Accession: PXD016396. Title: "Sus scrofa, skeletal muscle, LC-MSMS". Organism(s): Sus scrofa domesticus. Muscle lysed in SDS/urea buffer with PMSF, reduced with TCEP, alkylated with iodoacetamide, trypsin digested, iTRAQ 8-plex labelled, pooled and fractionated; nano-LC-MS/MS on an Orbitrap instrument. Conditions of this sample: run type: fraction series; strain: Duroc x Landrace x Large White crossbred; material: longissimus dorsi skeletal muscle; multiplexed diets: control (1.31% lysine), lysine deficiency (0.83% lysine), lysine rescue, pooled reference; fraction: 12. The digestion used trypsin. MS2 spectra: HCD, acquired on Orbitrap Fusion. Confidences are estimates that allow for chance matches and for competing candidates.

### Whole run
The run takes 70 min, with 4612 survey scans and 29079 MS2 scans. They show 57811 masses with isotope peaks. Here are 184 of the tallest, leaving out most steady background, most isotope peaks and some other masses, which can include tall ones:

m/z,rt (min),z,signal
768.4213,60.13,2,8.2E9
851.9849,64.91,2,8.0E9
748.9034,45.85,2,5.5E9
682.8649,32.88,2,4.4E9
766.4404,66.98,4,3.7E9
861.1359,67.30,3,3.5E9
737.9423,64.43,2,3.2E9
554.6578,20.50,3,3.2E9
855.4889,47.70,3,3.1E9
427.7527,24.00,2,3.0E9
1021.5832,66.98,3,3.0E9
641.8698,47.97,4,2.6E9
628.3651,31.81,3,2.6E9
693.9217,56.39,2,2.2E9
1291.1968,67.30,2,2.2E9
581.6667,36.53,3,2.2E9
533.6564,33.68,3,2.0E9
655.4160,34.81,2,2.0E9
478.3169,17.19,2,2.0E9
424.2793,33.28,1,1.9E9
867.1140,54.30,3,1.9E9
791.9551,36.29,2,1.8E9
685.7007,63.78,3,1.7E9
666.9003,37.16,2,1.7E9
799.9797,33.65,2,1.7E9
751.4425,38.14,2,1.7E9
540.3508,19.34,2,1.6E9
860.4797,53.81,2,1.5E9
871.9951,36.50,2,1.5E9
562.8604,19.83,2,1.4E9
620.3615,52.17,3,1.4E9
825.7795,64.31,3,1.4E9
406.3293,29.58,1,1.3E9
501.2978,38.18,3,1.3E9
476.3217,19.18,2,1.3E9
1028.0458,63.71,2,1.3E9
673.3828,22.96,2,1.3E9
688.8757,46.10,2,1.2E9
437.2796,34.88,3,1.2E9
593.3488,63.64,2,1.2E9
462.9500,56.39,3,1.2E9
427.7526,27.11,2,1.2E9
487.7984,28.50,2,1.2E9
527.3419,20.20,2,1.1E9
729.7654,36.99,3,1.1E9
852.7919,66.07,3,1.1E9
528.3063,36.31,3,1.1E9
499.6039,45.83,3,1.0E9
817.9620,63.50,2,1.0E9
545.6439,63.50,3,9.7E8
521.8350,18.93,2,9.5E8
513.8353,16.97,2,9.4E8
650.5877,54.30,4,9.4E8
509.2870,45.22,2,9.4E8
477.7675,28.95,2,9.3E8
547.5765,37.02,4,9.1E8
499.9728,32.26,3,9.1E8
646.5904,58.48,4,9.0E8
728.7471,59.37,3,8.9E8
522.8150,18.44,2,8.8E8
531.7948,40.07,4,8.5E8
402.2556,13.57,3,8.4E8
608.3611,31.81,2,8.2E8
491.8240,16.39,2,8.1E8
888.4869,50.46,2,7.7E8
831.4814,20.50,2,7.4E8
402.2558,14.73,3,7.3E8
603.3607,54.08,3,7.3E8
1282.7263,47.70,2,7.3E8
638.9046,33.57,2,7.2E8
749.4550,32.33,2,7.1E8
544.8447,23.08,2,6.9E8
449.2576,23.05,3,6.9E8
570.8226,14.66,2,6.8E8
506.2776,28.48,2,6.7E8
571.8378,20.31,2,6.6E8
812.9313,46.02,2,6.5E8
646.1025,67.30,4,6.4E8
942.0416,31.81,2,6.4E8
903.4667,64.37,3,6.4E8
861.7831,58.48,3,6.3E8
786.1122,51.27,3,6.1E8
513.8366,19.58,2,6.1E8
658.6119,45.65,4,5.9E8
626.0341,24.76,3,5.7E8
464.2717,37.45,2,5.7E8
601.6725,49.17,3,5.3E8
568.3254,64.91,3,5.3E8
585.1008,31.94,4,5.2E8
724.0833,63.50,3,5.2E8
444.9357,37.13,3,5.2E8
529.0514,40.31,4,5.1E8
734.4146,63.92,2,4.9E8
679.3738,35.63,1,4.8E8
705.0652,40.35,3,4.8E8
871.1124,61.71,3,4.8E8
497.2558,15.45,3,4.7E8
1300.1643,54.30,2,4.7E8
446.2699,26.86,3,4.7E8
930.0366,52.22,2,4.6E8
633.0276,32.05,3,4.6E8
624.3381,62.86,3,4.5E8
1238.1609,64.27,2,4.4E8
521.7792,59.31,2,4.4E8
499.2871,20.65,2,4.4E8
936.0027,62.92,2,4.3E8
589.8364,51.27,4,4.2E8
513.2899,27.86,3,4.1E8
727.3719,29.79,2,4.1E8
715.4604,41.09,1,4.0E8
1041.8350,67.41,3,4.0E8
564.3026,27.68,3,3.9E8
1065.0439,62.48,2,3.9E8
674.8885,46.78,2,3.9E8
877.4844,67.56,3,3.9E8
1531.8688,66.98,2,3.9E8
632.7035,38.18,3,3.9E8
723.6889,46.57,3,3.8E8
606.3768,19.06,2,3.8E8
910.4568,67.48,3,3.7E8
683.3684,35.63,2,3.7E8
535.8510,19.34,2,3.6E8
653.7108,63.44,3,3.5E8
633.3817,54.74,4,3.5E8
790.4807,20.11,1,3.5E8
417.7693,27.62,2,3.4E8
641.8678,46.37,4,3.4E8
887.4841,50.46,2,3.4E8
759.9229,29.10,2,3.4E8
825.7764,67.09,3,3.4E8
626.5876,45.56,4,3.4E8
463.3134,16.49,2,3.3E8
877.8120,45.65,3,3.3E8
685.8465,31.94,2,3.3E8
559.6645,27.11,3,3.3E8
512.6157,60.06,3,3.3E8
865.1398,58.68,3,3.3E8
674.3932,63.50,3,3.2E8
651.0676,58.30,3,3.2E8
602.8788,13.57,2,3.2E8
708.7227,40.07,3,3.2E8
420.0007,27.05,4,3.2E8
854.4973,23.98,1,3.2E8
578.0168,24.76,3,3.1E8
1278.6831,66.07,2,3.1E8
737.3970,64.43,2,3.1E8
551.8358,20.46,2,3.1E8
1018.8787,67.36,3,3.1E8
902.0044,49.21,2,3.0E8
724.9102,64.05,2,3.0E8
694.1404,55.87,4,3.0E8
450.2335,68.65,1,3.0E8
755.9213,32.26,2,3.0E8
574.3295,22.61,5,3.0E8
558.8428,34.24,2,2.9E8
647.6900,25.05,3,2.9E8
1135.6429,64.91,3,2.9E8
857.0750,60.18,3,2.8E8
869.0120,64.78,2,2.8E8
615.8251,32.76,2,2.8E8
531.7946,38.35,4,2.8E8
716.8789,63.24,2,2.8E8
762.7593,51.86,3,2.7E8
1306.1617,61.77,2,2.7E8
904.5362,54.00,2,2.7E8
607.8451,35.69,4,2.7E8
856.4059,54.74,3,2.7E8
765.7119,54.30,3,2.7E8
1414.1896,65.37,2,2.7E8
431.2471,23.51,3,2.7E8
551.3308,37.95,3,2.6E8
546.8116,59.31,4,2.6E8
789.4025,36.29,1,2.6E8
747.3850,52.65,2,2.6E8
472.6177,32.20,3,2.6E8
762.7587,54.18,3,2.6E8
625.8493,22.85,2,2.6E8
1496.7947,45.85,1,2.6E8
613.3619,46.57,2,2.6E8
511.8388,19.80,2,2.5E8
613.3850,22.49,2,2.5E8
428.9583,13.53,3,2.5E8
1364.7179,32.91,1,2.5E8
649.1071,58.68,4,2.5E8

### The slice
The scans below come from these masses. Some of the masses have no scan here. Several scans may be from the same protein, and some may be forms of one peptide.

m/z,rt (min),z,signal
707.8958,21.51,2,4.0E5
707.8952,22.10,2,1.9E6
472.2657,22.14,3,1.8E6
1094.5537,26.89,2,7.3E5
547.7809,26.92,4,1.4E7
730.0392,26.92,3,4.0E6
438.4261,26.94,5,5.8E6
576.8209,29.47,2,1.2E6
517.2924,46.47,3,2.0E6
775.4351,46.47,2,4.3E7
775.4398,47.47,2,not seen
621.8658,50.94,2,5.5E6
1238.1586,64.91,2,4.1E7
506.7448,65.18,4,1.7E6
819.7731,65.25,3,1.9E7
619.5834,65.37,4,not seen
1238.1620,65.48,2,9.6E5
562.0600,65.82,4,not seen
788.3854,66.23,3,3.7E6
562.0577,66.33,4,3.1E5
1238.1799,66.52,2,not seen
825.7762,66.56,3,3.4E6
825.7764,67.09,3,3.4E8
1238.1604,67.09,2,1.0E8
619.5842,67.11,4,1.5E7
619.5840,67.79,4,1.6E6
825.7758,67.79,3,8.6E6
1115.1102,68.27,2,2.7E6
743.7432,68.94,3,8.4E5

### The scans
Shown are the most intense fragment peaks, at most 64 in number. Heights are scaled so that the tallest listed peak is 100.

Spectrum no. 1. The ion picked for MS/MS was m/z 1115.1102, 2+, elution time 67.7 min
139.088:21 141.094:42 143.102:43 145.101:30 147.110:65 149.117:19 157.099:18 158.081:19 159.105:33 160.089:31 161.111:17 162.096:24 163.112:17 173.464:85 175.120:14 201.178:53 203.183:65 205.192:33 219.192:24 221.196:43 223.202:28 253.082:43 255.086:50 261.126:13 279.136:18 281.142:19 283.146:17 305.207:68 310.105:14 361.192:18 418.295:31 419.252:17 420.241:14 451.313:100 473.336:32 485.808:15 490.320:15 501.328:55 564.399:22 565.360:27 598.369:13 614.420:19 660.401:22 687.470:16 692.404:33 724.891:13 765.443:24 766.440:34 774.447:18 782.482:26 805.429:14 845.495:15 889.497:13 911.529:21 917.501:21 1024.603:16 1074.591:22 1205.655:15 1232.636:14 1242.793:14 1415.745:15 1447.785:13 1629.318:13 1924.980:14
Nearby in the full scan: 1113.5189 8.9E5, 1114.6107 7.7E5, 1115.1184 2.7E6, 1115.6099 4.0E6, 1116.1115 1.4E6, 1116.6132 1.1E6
Match: [iTRAQ8plex]-PVIC[Carbamidomethyl]ATQMLESMIK[iTRAQ8plex]
Conf.: 99%
Interpreted peaks: {"451.313": "y1", "501.328": "b2", "473.336": "a2", "782.482": "y4", "765.443": "y4-NH3", "1074.591": "b7", "564.399": "y2", "911.529": "y5", "614.420": "b3", "774.447": "b4", "1024.603": "y6", "1205.655": "b8", "845.495": "b5", "1447.785": "b10"}

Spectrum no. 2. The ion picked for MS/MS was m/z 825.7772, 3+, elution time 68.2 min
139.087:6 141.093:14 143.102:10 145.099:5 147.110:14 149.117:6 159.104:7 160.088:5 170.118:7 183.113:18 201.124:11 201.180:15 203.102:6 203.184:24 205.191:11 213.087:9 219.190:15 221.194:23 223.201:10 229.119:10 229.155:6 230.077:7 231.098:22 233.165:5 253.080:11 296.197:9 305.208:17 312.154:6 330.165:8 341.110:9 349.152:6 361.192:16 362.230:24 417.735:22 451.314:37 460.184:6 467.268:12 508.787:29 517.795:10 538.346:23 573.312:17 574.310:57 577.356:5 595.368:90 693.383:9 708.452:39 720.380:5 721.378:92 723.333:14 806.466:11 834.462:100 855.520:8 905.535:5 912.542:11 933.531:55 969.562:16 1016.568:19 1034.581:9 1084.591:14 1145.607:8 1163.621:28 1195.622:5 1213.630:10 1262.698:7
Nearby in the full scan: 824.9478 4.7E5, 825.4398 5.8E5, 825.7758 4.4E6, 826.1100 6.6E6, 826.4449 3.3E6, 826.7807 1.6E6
Match: [iTRAQ8plex]-GPDFLVTEVEN[Deamidated]GGFLGSK[iTRAQ8plex]
Conf.: 99%
Interpreted peaks: {"834.462": "b5", "721.378": "b4", "595.368": "y3", "574.310": "b3", "933.531": "b6", "708.452": "y4", "451.314": "y1", "1163.621": "b8", "362.230": "b1", "538.346": "y2", "231.098": "internal TE", "1016.568": "b7-H2O", "183.113": "internal VT-H2O", "969.562": "y7", "1084.591": "y8", "201.124": "internal VT", "912.542": "y6", "806.466": "a5", "1213.630": "y9", "229.119": "internal EV", "693.383": "a4", "1034.581": "b7", "213.087": "internal PD", "855.520": "y5", "1145.607": "b8-H2O", "330.165": "internal VTE", "230.077": "internal N[Deamidated]GG", "1262.698": "b9", "312.154": "internal VTE-H2O", "203.102": "internal TE-CO", "905.535": "a6", "1195.622": "y9-H2O", "577.356": "y3-H2O"}

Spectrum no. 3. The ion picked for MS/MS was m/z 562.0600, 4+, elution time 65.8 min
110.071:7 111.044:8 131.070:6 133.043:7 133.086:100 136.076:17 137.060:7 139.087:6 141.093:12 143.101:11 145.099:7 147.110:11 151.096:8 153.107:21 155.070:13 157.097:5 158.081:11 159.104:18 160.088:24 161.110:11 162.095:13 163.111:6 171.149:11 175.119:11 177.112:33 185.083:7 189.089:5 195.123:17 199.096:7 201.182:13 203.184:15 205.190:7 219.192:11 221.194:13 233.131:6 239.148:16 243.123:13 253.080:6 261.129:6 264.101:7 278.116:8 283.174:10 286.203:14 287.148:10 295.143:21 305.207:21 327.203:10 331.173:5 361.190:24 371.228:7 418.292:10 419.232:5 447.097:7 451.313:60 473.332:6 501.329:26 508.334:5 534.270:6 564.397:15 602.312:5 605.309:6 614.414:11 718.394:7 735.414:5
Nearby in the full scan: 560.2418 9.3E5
Match: unidentified

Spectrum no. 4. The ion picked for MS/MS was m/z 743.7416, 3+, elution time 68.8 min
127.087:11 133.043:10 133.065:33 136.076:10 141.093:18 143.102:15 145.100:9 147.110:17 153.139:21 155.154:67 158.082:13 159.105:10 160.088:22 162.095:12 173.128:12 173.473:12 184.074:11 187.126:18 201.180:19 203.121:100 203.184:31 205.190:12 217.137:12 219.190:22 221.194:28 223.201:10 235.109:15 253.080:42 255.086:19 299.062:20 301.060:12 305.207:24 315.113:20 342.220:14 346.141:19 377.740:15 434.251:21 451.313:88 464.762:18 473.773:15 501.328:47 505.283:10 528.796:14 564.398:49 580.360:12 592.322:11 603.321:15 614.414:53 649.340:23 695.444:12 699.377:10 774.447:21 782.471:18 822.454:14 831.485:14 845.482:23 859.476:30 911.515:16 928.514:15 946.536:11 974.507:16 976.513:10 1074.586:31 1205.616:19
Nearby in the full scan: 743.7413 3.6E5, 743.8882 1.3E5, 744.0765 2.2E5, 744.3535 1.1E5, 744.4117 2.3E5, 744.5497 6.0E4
The same neutral mass as scan 1, at another charge. Shared peaks include scan 1's b3, b4, b5, b7, y1, y2, y4 and y5.
Match: [iTRAQ8plex]-PVIC[Carbamidomethyl]ATQMLESMIK[iTRAQ8plex]
Conf.: 99%
Interpreted peaks: {"451.313": "y1", "614.414": "b3", "564.398": "y2", "501.328": "b2", "1074.586": "b7", "845.482": "b5", "774.447": "b4", "1205.616": "b8", "782.471": "y4", "911.515": "y5", "928.514": "b6-H2O", "695.444": "y3", "946.536": "b6", "133.043": "Imm-C(cam)"}

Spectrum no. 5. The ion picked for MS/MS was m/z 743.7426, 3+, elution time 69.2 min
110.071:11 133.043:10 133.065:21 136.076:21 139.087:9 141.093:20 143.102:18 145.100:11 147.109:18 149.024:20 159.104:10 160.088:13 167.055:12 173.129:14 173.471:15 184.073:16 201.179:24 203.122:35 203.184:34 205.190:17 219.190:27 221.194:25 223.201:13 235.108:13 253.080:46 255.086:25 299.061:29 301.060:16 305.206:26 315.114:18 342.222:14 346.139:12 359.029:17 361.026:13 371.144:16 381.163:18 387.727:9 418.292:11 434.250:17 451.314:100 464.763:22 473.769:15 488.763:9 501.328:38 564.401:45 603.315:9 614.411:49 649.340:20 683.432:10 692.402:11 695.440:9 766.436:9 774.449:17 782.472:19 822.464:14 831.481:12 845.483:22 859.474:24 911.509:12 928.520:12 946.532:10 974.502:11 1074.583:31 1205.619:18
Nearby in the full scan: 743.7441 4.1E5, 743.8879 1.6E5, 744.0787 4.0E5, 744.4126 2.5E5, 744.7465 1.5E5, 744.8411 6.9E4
Same neutral mass as scan 1, in a different charge state. Shared peaks include that scan's b3, b4, b5, b7, y1, y2, y4 and y5.
Match: [iTRAQ8plex]-PVIC[Carbamidomethyl]ATQMLESMIK[iTRAQ8plex]
Conf.: 99%
Interpreted peaks: {"451.314": "y1", "614.411": "b3", "564.401": "y2", "501.328": "b2", "1074.583": "b7", "845.483": "b5", "782.472": "y4", "1205.619": "b8", "774.449": "b4", "911.509": "y5", "928.520": "b6-H2O", "133.043": "Imm-C(cam)", "946.532": "b6", "695.440": "y3"}

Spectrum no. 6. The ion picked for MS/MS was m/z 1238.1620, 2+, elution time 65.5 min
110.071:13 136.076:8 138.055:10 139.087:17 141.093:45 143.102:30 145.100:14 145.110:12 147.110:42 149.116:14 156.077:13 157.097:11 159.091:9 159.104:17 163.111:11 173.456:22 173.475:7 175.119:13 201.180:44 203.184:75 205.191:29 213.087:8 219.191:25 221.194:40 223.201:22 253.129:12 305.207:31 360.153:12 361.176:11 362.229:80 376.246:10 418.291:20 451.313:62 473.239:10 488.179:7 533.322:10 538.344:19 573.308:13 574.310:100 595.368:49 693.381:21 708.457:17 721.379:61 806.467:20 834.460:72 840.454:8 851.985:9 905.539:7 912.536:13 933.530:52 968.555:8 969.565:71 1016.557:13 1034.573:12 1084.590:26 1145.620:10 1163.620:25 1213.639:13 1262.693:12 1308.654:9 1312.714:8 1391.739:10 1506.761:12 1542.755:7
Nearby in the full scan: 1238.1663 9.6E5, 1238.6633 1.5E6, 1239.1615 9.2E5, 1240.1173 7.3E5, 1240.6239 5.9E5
The same neutral mass as scan 2, in a different charge state, but 3 min earlier. Shared peaks include scan 2's y1, y2, y3, y4, y6, y7, y8 and y9.
Match: [iTRAQ8plex]-GPDFLVTEVEN[Deamidated]GGFLGSK[iTRAQ8plex]
Conf.: 99%
Interpreted peaks: {"574.310": "b3", "362.229": "b1", "834.460": "b5", "969.565": "y7", "451.313": "y1", "721.379": "b4", "933.530": "b6", "595.368": "y3", "1084.590": "y8", "1163.620": "b8", "693.381": "a4", "806.467": "a5", "538.344": "y2", "708.457": "y4", "1016.557": "b7-H2O", "1213.639": "y9", "912.536": "y6", "1506.761": "b11", "360.153": "internal PDF", "1262.693": "b9", "1034.573": "b7", "473.239": "internal PDFL", "1145.620": "b8-H2O", "1391.739": "b10", "213.087": "internal PD", "1312.714": "y10", "905.539": "a6"}

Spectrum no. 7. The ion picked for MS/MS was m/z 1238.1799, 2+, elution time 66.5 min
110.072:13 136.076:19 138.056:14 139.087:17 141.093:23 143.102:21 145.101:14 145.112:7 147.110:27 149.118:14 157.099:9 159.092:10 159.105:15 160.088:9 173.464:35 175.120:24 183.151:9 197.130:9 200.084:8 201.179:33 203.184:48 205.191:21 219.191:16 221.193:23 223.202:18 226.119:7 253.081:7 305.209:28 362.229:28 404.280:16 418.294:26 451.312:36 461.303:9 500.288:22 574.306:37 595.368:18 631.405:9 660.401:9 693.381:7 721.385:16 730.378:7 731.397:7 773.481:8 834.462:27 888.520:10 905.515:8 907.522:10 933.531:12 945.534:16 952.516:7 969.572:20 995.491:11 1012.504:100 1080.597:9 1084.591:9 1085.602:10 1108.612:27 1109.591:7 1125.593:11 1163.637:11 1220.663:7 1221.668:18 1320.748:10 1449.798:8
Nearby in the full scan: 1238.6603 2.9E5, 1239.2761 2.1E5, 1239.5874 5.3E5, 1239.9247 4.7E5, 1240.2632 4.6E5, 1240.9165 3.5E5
The same neutral mass as scan 2, in a different charge state, but 2 min earlier. The peaks in common include that scan's b4, b5, b6, b8, y1, y3, y7 and y8.
Match: [iTRAQ8plex]-GPDFLVTEVEN[Deamidated]GGFLGSK[iTRAQ8plex]
Conf.: 80%
Could also be: [iTRAQ8plex]-GPDFLVTEVENGGFLGSK[iTRAQ8plex] selected as M+1 (confidence 10%)
A deamidated peptide is hard to tell from a heavier isotope of the unmodified one.
Interpreted peaks (top candidate): {"574.306": "b3", "451.312": "y1", "305.209": "whole tag", "362.229": "b1", "834.462": "b5", "969.572": "y7", "595.368": "y3", "721.385": "b4", "933.531": "b6", "1163.637": "b8", "1085.602": "y8 13C", "1084.591": "y8", "693.381": "a4"}

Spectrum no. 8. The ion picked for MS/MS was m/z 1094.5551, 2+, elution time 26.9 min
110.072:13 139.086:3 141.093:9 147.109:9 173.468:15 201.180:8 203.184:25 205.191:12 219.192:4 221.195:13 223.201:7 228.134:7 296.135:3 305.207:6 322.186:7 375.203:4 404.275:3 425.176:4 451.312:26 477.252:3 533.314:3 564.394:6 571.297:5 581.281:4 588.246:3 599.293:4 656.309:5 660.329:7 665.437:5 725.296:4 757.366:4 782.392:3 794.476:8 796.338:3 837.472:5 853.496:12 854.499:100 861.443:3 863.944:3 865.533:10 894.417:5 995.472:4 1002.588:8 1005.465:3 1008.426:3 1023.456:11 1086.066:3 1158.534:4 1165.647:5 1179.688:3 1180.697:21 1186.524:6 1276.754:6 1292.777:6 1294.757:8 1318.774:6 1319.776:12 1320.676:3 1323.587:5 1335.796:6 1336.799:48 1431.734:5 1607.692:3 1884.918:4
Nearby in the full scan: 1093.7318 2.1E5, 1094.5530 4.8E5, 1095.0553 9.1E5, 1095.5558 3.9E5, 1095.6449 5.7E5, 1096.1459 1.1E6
Match: LNFSHGTHEYHAETIK[iTRAQ8plex]
Conf.: 99%
Interpreted peaks: {"451.312": "y1", "110.072": "Imm-H", "1023.456": "b9", "865.533": "y5", "1002.588": "y6", "228.134": "b2", "1186.524": "b10", "564.394": "y2", "571.297": "a5", "665.437": "y3", "656.309": "b6", "894.417": "b8", "1431.734": "y9", "1323.587": "b11", "1165.647": "y7", "599.293": "b5", "995.472": "a9", "1158.534": "a10", "581.281": "b5-H2O", "425.176": "internal GTHE", "375.203": "b3", "757.366": "b7", "863.944": "y12++", "1005.465": "b9-H2O", "1607.692": "b14-NH3", "296.135": "internal HGT"}

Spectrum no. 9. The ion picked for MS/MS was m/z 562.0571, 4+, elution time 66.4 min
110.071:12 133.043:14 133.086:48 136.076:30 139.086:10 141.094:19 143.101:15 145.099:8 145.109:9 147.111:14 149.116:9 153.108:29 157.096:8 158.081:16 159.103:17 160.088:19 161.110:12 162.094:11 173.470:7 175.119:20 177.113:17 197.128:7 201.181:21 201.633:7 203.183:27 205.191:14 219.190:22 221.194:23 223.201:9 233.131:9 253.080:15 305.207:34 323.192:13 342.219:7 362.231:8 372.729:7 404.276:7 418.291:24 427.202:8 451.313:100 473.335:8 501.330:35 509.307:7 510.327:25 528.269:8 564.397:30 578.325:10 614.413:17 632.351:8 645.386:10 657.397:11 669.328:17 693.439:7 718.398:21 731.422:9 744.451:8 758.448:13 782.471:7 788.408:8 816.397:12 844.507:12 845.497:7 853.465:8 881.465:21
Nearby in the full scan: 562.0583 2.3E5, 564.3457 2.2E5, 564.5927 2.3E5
Relative to scan 5, the neutral mass is about 15.99 Da heavier. Recurring here: scan 5's b2, b3, y1, y2 and y4.
Match: [iTRAQ8plex]-PVIC[Carbamidomethyl]ATQM[Oxidation]LESMIK[iTRAQ8plex]
Conf.: 65%
Could also be: [iTRAQ8plex]-PVIC[Carbamidomethyl]ATQMLESM[Oxidation]IK[iTRAQ8plex] (confidence 5%); anything else (confidence 30%)
Same sequence; the site is what is uncertain.
Interpreted peaks (top candidate): {"451.313": "y1", "501.330": "b2", "564.397": "y2", "614.413": "b3", "133.043": "Imm-C(cam)", "816.397": "y11++", "473.335": "a2", "782.471": "y4"}

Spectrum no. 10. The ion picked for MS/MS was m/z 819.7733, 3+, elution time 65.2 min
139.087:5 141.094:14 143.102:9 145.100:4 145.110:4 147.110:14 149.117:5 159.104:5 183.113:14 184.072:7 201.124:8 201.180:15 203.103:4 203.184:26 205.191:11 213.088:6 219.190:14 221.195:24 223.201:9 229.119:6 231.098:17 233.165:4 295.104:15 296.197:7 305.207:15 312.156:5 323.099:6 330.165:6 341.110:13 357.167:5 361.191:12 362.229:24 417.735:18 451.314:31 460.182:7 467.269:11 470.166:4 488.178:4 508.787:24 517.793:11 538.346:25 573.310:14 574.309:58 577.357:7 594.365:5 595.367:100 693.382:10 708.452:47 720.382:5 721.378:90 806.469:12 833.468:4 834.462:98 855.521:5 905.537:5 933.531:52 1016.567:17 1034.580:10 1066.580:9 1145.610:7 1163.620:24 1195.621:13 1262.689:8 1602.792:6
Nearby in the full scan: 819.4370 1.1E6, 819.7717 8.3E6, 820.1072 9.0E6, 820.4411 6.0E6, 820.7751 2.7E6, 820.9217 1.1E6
Relative to scan 6, the neutral mass is about 18.01 Da lighter. Recurring here: scan 6's b6, b7, b8, b9, y1, y2, y3 and y4. Shifted by that mass: that scan's y8 to 1066.580, y9 to 1195.621.
Match: [iTRAQ8plex]-GPDFLVTEVEN[Ammonia-loss]GGFLGSK[iTRAQ8plex]
Conf.: 70%
Could also be: anything else (confidence 30%)
Interpreted peaks: {"595.367": "y3", "834.462": "b5", "721.378": "b4", "574.309": "b3", "933.531": "b6", "708.452": "y4", "451.314": "y1", "538.346": "y2", "362.229": "b1", "1163.620": "b8", "231.098": "internal TE", "1016.567": "b7-H2O", "183.113": "internal VT-H2O", "1195.621": "y9", "341.110": "internal EN[Ammonia-loss]GG", "806.469": "a5", "693.382": "a4", "1034.580": "b7", "1066.580": "y8", "201.124": "internal VT", "1262.689": "b9", "1145.610": "b8-H2O", "577.357": "y3-H2O", "1602.792": "b13", "229.119": "internal EV", "213.088": "internal PD", "330.165": "internal VTE", "905.537": "a6", "312.156": "internal VTE-H2O", "855.521": "y5", "203.103": "internal TE-CO"}

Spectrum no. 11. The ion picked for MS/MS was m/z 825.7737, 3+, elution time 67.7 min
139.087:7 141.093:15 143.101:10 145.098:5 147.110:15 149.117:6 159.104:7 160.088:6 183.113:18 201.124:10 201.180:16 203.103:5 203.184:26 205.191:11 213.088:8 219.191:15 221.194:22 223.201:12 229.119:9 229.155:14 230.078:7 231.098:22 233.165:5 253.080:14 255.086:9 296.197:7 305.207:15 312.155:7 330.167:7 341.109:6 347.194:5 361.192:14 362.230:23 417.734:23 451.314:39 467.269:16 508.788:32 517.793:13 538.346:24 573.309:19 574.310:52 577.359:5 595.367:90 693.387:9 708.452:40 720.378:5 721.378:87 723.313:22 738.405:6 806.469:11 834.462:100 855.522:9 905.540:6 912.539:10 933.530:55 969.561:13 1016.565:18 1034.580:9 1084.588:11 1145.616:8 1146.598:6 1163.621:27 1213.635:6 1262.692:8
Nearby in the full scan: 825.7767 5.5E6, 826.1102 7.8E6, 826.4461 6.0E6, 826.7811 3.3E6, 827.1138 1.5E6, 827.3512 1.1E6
Same neutral mass as scan 6, at another charge, but 2 min later. Recurring here: that scan's y1, y2, y3, y4, y6, y7, y8 and y9.
Match: [iTRAQ8plex]-GPDFLVTEVEN[Deamidated]GGFLGSK[iTRAQ8plex]
Conf.: 99%
Interpreted peaks: {"834.462": "b5", "595.367": "y3", "721.378": "b4", "933.530": "b6", "574.310": "b3", "708.452": "y4", "451.314": "y1", "1163.621": "b8", "538.346": "y2", "362.230": "b1", "231.098": "internal TE", "183.113": "internal VT-H2O", "1016.565": "b7-H2O", "969.561": "y7", "806.469": "a5", "1084.588": "y8", "912.539": "y6", "201.124": "internal VT", "1034.580": "b7", "855.522": "y5", "693.387": "a4", "229.119": "internal EV", "1145.616": "b8-H2O", "213.088": "internal PD", "1262.692": "b9", "312.155": "internal VTE-H2O", "330.167": "internal VTE", "230.078": "internal N[Deamidated]GG", "1213.635": "y9", "905.540": "a6", "203.103": "internal TE-CO", "577.359": "y3-H2O"}

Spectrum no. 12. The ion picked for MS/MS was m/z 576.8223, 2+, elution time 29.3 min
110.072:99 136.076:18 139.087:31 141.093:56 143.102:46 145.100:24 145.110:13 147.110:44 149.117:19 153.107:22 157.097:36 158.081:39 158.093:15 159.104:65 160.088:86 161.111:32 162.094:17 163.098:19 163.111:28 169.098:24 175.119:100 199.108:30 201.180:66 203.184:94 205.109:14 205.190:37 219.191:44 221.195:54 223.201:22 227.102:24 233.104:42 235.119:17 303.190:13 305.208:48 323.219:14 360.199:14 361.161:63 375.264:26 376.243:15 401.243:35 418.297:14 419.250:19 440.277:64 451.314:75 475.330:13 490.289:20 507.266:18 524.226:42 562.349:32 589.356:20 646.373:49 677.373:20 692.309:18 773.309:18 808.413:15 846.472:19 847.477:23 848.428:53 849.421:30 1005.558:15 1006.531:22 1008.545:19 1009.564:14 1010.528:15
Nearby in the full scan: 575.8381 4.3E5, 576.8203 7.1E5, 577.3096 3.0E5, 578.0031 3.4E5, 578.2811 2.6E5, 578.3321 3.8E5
Match: [iTRAQ8plex]-SDGIMVAR
Conf.: 80%
Could also be: anything else (confidence 20%)
Interpreted peaks: {"175.119": "y1", "646.373": "y6", "589.356": "y5", "677.373": "b4", "507.266": "b2", "808.413": "b5", "158.093": "y1-NH3"}

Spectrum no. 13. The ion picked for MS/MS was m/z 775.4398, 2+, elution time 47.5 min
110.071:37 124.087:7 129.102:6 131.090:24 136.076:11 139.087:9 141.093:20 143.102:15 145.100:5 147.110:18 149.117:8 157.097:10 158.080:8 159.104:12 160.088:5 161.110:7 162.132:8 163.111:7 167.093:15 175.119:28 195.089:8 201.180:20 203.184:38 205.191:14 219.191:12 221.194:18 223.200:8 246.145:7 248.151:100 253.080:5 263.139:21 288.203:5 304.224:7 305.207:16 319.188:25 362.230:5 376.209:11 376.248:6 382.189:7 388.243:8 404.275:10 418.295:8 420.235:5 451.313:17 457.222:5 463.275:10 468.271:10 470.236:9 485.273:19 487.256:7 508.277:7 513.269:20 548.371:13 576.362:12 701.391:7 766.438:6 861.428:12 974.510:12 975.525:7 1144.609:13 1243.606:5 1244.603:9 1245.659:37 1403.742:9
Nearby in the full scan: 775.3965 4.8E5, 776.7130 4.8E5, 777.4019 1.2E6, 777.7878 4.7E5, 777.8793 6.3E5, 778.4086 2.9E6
Match: [iTRAQ8plex]-TGIIC[Carbamidomethyl]TIGPASR
Conf.: 85%
Could also be: anything else (confidence 15%)
Interpreted peaks: {"175.119": "y1", "1144.609": "y11", "548.371": "a3", "861.428": "y8", "576.362": "b3", "974.510": "y9", "463.275": "b2", "470.236": "y5-NH3", "487.256": "y5", "701.391": "y7", "766.438": "p-H2O++"}

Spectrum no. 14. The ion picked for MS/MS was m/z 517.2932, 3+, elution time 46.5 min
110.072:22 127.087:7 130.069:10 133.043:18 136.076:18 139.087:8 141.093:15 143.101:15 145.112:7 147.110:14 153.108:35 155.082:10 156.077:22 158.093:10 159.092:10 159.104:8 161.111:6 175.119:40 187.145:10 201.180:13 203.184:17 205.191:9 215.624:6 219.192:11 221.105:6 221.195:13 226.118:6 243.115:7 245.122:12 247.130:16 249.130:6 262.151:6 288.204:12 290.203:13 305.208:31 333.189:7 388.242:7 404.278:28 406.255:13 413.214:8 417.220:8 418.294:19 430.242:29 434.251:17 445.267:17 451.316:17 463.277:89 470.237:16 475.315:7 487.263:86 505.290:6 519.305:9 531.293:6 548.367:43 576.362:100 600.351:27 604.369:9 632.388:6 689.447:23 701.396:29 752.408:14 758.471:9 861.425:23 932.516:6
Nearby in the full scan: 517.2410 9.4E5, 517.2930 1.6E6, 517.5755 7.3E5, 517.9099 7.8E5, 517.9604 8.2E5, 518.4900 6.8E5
The same neutral mass as scan 13, at another charge. Recurring here: scan 13's b2, b3, y1, y5, y7 and y8.
Match: [iTRAQ8plex]-TGIIC[Carbamidomethyl]TIGPASR
Conf.: 99%
Interpreted peaks: {"576.362": "b3", "463.277": "b2", "487.263": "y5", "548.367": "a3", "175.119": "y1", "430.242": "y4", "701.396": "y7", "600.351": "y6", "689.447": "b4", "861.425": "y8", "133.043": "Imm-C(cam)", "445.267": "b2-H2O", "470.237": "y5-NH3", "406.255": "b1", "245.122": "y2-NH3", "155.082": "internal GP", "158.093": "y1-NH3", "413.214": "y4-NH3", "127.087": "internal GP-CO", "333.189": "y3", "215.624": "y4++", "262.151": "y2", "932.516": "b6-H2O", "226.118": "internal GPA"}

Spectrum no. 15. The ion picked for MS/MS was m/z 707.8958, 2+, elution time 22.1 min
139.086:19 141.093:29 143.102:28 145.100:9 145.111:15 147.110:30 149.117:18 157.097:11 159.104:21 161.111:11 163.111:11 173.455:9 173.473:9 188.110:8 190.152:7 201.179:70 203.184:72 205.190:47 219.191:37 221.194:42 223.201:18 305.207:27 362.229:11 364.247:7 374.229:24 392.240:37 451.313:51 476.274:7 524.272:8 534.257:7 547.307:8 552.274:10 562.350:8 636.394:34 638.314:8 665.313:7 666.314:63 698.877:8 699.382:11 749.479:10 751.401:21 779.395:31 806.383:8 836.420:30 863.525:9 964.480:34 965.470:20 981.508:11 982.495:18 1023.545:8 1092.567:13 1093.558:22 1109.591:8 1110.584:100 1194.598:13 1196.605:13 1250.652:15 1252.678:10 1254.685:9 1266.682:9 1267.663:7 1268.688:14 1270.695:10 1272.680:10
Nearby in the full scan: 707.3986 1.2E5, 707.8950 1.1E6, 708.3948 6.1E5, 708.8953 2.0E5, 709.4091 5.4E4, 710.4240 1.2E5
Match: [iTRAQ8plex]-SC[Carbamidomethyl]NLGQK[iTRAQ8plex]
Conf.: 99%
Interpreted peaks: {"666.314": "b3", "451.313": "y1", "392.240": "b1", "964.480": "b6", "636.394": "y3", "779.395": "b4", "836.420": "b5", "751.401": "a4", "699.382": "p-NH3++", "552.274": "b2", "749.479": "y4", "863.525": "y5", "524.272": "a2", "562.350": "y2-NH3", "1023.545": "y6", "638.314": "a3", "534.257": "b2-H2O", "364.247": "a1"}

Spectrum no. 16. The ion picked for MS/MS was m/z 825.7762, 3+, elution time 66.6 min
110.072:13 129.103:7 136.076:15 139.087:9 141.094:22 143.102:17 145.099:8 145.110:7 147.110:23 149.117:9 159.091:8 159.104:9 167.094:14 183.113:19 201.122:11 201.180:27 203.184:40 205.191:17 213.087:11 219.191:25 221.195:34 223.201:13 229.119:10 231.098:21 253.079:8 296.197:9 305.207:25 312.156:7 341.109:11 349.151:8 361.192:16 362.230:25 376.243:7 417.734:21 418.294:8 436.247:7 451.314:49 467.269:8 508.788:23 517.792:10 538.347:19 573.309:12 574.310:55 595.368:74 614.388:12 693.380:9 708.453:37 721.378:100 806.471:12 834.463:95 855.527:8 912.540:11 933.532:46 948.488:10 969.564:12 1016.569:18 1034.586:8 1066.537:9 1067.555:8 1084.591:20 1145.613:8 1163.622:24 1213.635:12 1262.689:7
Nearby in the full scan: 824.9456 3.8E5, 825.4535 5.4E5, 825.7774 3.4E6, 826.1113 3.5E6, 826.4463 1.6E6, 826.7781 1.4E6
Same neutral mass as scan 6, at another charge. Recurring here: that scan's y1, y2, y3, y4, y6, y7, y8 and y9.
Match: [iTRAQ8plex]-GPDFLVTEVEN[Deamidated]GGFLGSK[iTRAQ8plex]
Conf.: 90%
Interpreted peaks: {"721.378": "b4", "834.463": "b5", "595.368": "y3", "574.310": "b3", "451.314": "y1", "933.532": "b6", "708.453": "y4", "362.230": "b1", "1163.622": "b8", "231.098": "internal TE", "1084.591": "y8", "183.113": "internal VT-H2O", "538.347": "y2", "1016.569": "b7-H2O", "806.471": "a5", "969.564": "y7", "1213.635": "y9", "201.122": "internal VT", "912.540": "y6", "213.087": "internal PD", "229.119": "internal EV", "693.380": "a4", "1034.586": "b7", "1067.555": "y8-NH3", "1145.613": "b8-H2O", "855.527": "y5", "1262.689": "b9"}

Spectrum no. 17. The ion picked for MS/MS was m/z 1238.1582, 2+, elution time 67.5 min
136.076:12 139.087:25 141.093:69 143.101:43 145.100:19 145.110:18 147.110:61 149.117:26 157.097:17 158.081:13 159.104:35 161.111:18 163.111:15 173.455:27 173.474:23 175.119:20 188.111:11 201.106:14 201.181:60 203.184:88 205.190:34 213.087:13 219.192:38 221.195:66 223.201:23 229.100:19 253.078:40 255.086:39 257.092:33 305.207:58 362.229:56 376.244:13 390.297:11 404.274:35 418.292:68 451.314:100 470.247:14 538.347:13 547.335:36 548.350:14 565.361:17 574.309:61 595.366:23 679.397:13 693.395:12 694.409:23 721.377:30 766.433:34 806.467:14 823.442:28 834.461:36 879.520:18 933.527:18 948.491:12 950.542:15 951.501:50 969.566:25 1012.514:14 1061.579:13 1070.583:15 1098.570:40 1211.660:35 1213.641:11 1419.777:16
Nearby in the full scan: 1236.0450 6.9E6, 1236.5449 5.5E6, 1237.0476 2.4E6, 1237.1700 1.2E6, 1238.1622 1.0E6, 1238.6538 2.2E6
The same neutral mass as scan 11, at another charge and at about the same time. Shared peaks include that scan's b3, b4, b5, b6, y1, y2, y3 and y7.
Match: [iTRAQ8plex]-GPDFLVTEVEN[Deamidated]GGFLGSK[iTRAQ8plex]
Conf.: 90%
Interpreted peaks: {"451.314": "y1", "574.309": "b3", "305.207": "whole tag", "362.229": "b1", "951.501": "y15++", "834.461": "b5", "721.377": "b4", "969.566": "y7", "595.366": "y3", "933.527": "b6", "806.467": "a5", "538.347": "y2"}

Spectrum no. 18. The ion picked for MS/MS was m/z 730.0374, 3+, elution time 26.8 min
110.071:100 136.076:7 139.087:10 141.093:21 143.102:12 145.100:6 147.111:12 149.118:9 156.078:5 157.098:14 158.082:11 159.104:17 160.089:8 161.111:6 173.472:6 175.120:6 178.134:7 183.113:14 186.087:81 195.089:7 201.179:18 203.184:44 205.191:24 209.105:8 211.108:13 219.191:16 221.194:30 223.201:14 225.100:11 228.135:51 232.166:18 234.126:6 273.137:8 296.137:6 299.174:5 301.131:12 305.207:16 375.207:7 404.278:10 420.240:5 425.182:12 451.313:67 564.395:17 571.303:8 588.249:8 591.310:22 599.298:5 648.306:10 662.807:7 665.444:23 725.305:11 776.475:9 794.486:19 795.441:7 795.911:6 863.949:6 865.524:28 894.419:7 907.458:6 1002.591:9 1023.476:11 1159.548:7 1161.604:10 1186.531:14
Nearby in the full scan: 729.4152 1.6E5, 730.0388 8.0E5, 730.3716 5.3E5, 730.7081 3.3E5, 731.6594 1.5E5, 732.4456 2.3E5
Same neutral mass as scan 8, in a different charge state and at about the same time. Shared peaks include that scan's b9, b10, y1, y2, y3, y5, y6 and y12++.
Match: LNFSHGTHEYHAETIK[iTRAQ8plex]
Conf.: 99%
Interpreted peaks: {"110.071": "Imm-H", "451.313": "y1", "228.135": "b2", "865.524": "y5", "665.444": "y3", "794.486": "y4", "564.395": "y2", "1186.531": "b10", "211.108": "b2-NH3", "1023.476": "b9", "1002.591": "y6", "776.475": "y4-H2O", "894.419": "b8", "136.076": "Imm-Y", "375.207": "b3", "863.949": "y12++", "907.458": "y13++", "296.137": "internal HGT", "599.298": "b5"}

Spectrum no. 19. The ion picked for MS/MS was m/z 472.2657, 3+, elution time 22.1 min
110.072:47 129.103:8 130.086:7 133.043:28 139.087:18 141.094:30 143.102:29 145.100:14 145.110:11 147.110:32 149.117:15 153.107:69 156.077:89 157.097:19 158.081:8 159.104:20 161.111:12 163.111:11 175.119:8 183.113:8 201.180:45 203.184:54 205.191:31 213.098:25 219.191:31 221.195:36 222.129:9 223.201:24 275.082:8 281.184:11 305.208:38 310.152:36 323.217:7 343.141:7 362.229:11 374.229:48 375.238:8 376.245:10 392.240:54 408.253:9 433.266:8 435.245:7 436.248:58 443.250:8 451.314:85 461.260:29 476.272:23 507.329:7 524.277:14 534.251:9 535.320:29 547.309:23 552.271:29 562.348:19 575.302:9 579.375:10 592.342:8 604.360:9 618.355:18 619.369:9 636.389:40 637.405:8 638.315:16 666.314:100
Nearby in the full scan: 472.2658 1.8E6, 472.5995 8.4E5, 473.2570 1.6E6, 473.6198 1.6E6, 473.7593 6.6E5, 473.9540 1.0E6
The same neutral mass as scan 15, at another charge and at about the same time. Recurring here: that scan's b1, b2, b3, y1 and y3.
Match: [iTRAQ8plex]-SC[Carbamidomethyl]NLGQK[iTRAQ8plex]
Conf.: 99%
Interpreted peaks: {"666.314": "b3", "451.314": "y1", "392.240": "b1", "636.389": "y3", "305.208": "whole tag", "552.271": "b2", "133.043": "Imm-C(cam)", "562.348": "y2-NH3", "638.315": "a3", "524.277": "a2", "579.375": "y2", "534.251": "b2-H2O", "619.369": "y3-NH3", "375.238": "y4++"}

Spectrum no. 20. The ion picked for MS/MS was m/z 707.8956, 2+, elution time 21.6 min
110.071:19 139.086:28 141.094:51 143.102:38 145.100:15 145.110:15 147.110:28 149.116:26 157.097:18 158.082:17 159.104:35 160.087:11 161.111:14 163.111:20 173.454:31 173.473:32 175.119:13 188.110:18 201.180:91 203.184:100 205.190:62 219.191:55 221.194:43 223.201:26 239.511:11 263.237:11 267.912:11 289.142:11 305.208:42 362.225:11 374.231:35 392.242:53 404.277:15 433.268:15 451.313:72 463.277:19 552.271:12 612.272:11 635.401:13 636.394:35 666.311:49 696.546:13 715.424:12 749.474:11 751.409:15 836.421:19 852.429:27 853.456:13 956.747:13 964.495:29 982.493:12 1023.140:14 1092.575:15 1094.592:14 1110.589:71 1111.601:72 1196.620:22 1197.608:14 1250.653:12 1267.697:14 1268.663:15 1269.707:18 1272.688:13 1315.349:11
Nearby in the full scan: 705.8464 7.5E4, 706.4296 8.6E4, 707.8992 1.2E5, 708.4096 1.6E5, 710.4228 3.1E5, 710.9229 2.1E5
Same precursor as scan 15. Shared peaks include scan 15's b1, b2, b3, b5, b6, y1, y3 and y4.
Match: [iTRAQ8plex]-SC[Carbamidomethyl]NLGQK[iTRAQ8plex]
Conf.: 98%
Interpreted peaks: {"451.313": "y1", "392.242": "b1", "666.311": "b3", "305.208": "whole tag", "636.394": "y3", "964.495": "b6", "836.421": "b5", "552.271": "b2", "749.474": "y4"}

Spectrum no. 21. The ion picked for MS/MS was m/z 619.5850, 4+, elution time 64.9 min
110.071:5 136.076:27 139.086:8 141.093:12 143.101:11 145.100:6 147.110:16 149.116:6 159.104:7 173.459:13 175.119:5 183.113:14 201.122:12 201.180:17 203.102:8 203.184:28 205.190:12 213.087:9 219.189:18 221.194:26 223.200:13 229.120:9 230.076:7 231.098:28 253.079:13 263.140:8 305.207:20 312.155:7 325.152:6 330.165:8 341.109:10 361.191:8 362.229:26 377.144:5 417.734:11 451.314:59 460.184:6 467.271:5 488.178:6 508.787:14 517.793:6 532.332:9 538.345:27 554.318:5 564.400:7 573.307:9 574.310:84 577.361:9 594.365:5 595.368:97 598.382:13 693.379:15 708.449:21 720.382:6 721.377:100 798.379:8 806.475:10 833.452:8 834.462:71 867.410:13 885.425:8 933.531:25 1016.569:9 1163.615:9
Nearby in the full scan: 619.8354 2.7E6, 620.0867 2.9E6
The same neutral mass as scan 2, in a different charge state, but 3 min earlier. Recurring here: that scan's b4, b5, b6, b8, y1, y2, y3 and y4.
Match: [iTRAQ8plex]-GPDFLVTEVEN[Deamidated]GGFLGSK[iTRAQ8plex]
Conf.: 80%
Could also be: [iTRAQ8plex]-GPDFLVTEVENGGFLGSK[iTRAQ8plex] selected as M+1 (confidence 10%)
A deamidated peptide is hard to tell from a heavier isotope of the unmodified one.
Interpreted peaks (top candidate): {"721.377": "b4", "595.368": "y3", "574.310": "b3", "834.462": "b5", "451.314": "y1", "231.098": "internal TE", "538.345": "y2", "362.229": "b1", "933.531": "b6", "708.449": "y4", "693.379": "a4", "183.113": "internal VT-H2O", "201.122": "internal VT", "1016.569": "b7-H2O", "577.361": "y3-H2O", "213.087": "internal PD", "1163.615": "b8", "203.102": "internal TE-CO", "330.165": "internal VTE", "230.076": "internal N[Deamidated]GG", "312.155": "internal VTE-H2O", "377.144": "internal N[Deamidated]GGF"}

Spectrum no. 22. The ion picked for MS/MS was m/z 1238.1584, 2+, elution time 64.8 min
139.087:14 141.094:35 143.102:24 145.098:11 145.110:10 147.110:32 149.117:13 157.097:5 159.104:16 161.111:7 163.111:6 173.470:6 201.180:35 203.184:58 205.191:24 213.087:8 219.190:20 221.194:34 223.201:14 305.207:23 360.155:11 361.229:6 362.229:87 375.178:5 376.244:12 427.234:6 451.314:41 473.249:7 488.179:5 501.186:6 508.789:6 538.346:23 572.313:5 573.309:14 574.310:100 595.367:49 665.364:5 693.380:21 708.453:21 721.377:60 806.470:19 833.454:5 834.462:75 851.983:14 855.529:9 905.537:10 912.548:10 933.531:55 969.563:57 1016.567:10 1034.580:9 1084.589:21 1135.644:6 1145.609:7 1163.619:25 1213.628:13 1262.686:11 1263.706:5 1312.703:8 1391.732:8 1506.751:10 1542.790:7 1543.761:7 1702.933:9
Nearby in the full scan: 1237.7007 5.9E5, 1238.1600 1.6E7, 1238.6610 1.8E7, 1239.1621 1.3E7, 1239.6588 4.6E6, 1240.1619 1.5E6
The same precursor as scan 17, but 3 min earlier. Shared peaks include that scan's b3, b4, b5, b6, y1, y2, y3 and y7.
Match: [iTRAQ8plex]-GPDFLVTEVEN[Deamidated]GGFLGSK[iTRAQ8plex]
Conf.: 99%
Interpreted peaks: {"574.310": "b3", "362.229": "b1", "834.462": "b5", "721.377": "b4", "969.563": "y7", "933.531": "b6", "595.367": "y3", "451.314": "y1", "1163.619": "b8", "538.346": "y2", "708.453": "y4", "1084.589": "y8", "693.380": "a4", "806.470": "a5", "1213.628": "y9", "1262.686": "b9", "360.155": "internal PDF", "905.537": "a6", "1016.567": "b7-H2O", "1506.751": "b11", "912.548": "y6", "1034.580": "b7", "855.529": "y5", "1391.732": "b10", "213.087": "internal PD", "1312.703": "y10", "1145.609": "b8-H2O", "1542.790": "y12"}

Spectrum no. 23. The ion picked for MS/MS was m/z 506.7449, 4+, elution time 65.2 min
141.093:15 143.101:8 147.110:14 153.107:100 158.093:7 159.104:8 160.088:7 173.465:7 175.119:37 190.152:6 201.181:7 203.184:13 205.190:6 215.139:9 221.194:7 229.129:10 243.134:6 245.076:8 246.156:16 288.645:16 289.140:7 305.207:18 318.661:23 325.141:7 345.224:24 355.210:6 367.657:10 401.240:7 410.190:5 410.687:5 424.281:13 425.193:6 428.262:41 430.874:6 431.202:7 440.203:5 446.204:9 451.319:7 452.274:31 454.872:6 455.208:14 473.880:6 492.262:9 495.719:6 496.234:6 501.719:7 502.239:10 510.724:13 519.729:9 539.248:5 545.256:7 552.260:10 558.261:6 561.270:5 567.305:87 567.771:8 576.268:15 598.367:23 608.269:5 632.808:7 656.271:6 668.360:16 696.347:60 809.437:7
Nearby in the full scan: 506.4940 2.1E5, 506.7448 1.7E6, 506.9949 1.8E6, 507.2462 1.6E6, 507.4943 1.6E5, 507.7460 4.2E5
Match: [iTRAQ8plex]-FDEILEASDGIM[Oxidation]VAR with a calcium ion in place of two protons (+37.947 Da); the site is not settled
Conf.: 90%
Interpreted peaks: {"567.305": "b2", "696.347": "b3", "428.262": "y4-CH4SO", "175.119": "y1", "452.274": "b1", "345.224": "y3", "598.367": "y6-CH4SO", "246.156": "y2", "668.360": "a3", "576.268": "y11-CH4SO++", "424.281": "a1", "502.239": "p-H2O++++", "229.129": "y2-NH3", "492.262": "y4", "158.093": "y1-NH3", "809.437": "b4", "608.269": "y11++"}

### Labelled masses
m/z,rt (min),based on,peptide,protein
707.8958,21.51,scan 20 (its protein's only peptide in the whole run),[iTRAQ8plex]-SC[Carbamidomethyl]NLGQK[iTRAQ8plex],Cytosolic fatty-acid binding proteins domain-containing protein (A0A8D0WWD7) (rests on one peptide)
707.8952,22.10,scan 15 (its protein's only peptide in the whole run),[iTRAQ8plex]-SC[Carbamidomethyl]NLGQK[iTRAQ8plex],Cytosolic fatty-acid binding proteins domain-containing protein (A0A8D0WWD7) (rests on one peptide)
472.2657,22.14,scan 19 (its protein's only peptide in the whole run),[iTRAQ8plex]-SC[Carbamidomethyl]NLGQK[iTRAQ8plex],Cytosolic fatty-acid binding proteins domain-containing protein (A0A8D0WWD7) (rests on one peptide)
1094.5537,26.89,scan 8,LNFSHGTHEYHAETIK[iTRAQ8plex],PKM
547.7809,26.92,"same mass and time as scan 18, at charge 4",LNFSHGTHEYHAETIK[iTRAQ8plex],PKM
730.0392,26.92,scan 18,LNFSHGTHEYHAETIK[iTRAQ8plex],PKM
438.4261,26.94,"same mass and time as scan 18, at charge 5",LNFSHGTHEYHAETIK[iTRAQ8plex],PKM
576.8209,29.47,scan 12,[iTRAQ8plex]-SDGIMVAR (uncertain),"PKM, if the peptide is right"
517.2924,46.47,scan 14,[iTRAQ8plex]-TGIIC[Carbamidomethyl]TIGPASR,PKM
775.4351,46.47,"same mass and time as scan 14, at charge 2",[iTRAQ8plex]-TGIIC[Carbamidomethyl]TIGPASR,PKM
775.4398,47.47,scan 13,[iTRAQ8plex]-TGIIC[Carbamidomethyl]TIGPASR,PKM
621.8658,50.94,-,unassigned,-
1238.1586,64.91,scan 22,[iTRAQ8plex]-GPDFLVTEVEN[Deamidated]GGFLGSK[iTRAQ8plex],PKM
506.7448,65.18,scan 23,[iTRAQ8plex]-FDEILEASDGIM[Oxidation]VAR with a calcium ion in place of two protons (+37.947 Da); the site is not settled,PKM
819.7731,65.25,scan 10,[iTRAQ8plex]-GPDFLVTEVEN[Ammonia-loss]GGFLGSK[iTRAQ8plex] (uncertain),"PKM, if the peptide is right"
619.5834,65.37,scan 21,[iTRAQ8plex]-GPDFLVTEVEN[Deamidated]GGFLGSK[iTRAQ8plex] (uncertain),PKM
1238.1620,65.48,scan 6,[iTRAQ8plex]-GPDFLVTEVEN[Deamidated]GGFLGSK[iTRAQ8plex],PKM
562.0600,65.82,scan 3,unassigned,-
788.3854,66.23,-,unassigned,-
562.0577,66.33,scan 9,[iTRAQ8plex]-PVIC[Carbamidomethyl]ATQM[Oxidation]LESMIK[iTRAQ8plex] (uncertain),"PKM, if the peptide is right"
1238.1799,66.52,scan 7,[iTRAQ8plex]-GPDFLVTEVEN[Deamidated]GGFLGSK[iTRAQ8plex] (uncertain),PKM
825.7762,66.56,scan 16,[iTRAQ8plex]-GPDFLVTEVEN[Deamidated]GGFLGSK[iTRAQ8plex],PKM
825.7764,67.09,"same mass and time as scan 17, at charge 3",[iTRAQ8plex]-GPDFLVTEVEN[Deamidated]GGFLGSK[iTRAQ8plex],PKM
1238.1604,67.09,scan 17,[iTRAQ8plex]-GPDFLVTEVEN[Deamidated]GGFLGSK[iTRAQ8plex],PKM
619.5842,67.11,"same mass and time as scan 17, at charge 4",[iTRAQ8plex]-GPDFLVTEVEN[Deamidated]GGFLGSK[iTRAQ8plex],PKM
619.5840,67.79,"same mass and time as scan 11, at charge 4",[iTRAQ8plex]-GPDFLVTEVEN[Deamidated]GGFLGSK[iTRAQ8plex],PKM
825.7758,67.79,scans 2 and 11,[iTRAQ8plex]-GPDFLVTEVEN[Deamidated]GGFLGSK[iTRAQ8plex],PKM
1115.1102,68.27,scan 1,[iTRAQ8plex]-PVIC[Carbamidomethyl]ATQMLESMIK[iTRAQ8plex],PKM
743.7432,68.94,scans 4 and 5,[iTRAQ8plex]-PVIC[Carbamidomethyl]ATQMLESMIK[iTRAQ8plex],PKM

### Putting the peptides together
- Scans 1, 2, 4, 5, 6, 7, 8, 11, 13, 14, 16, 17, 18, 21, 22 and 23: 5 peptides of Multifunctional fusion protein (PKM, A0A8D0Y5R0). These scans cover residues 651-662, 680-695, 795-812, 886-900 and 929-942 of its 1137 residues. Scans 9, 10 and 12 may belong here too.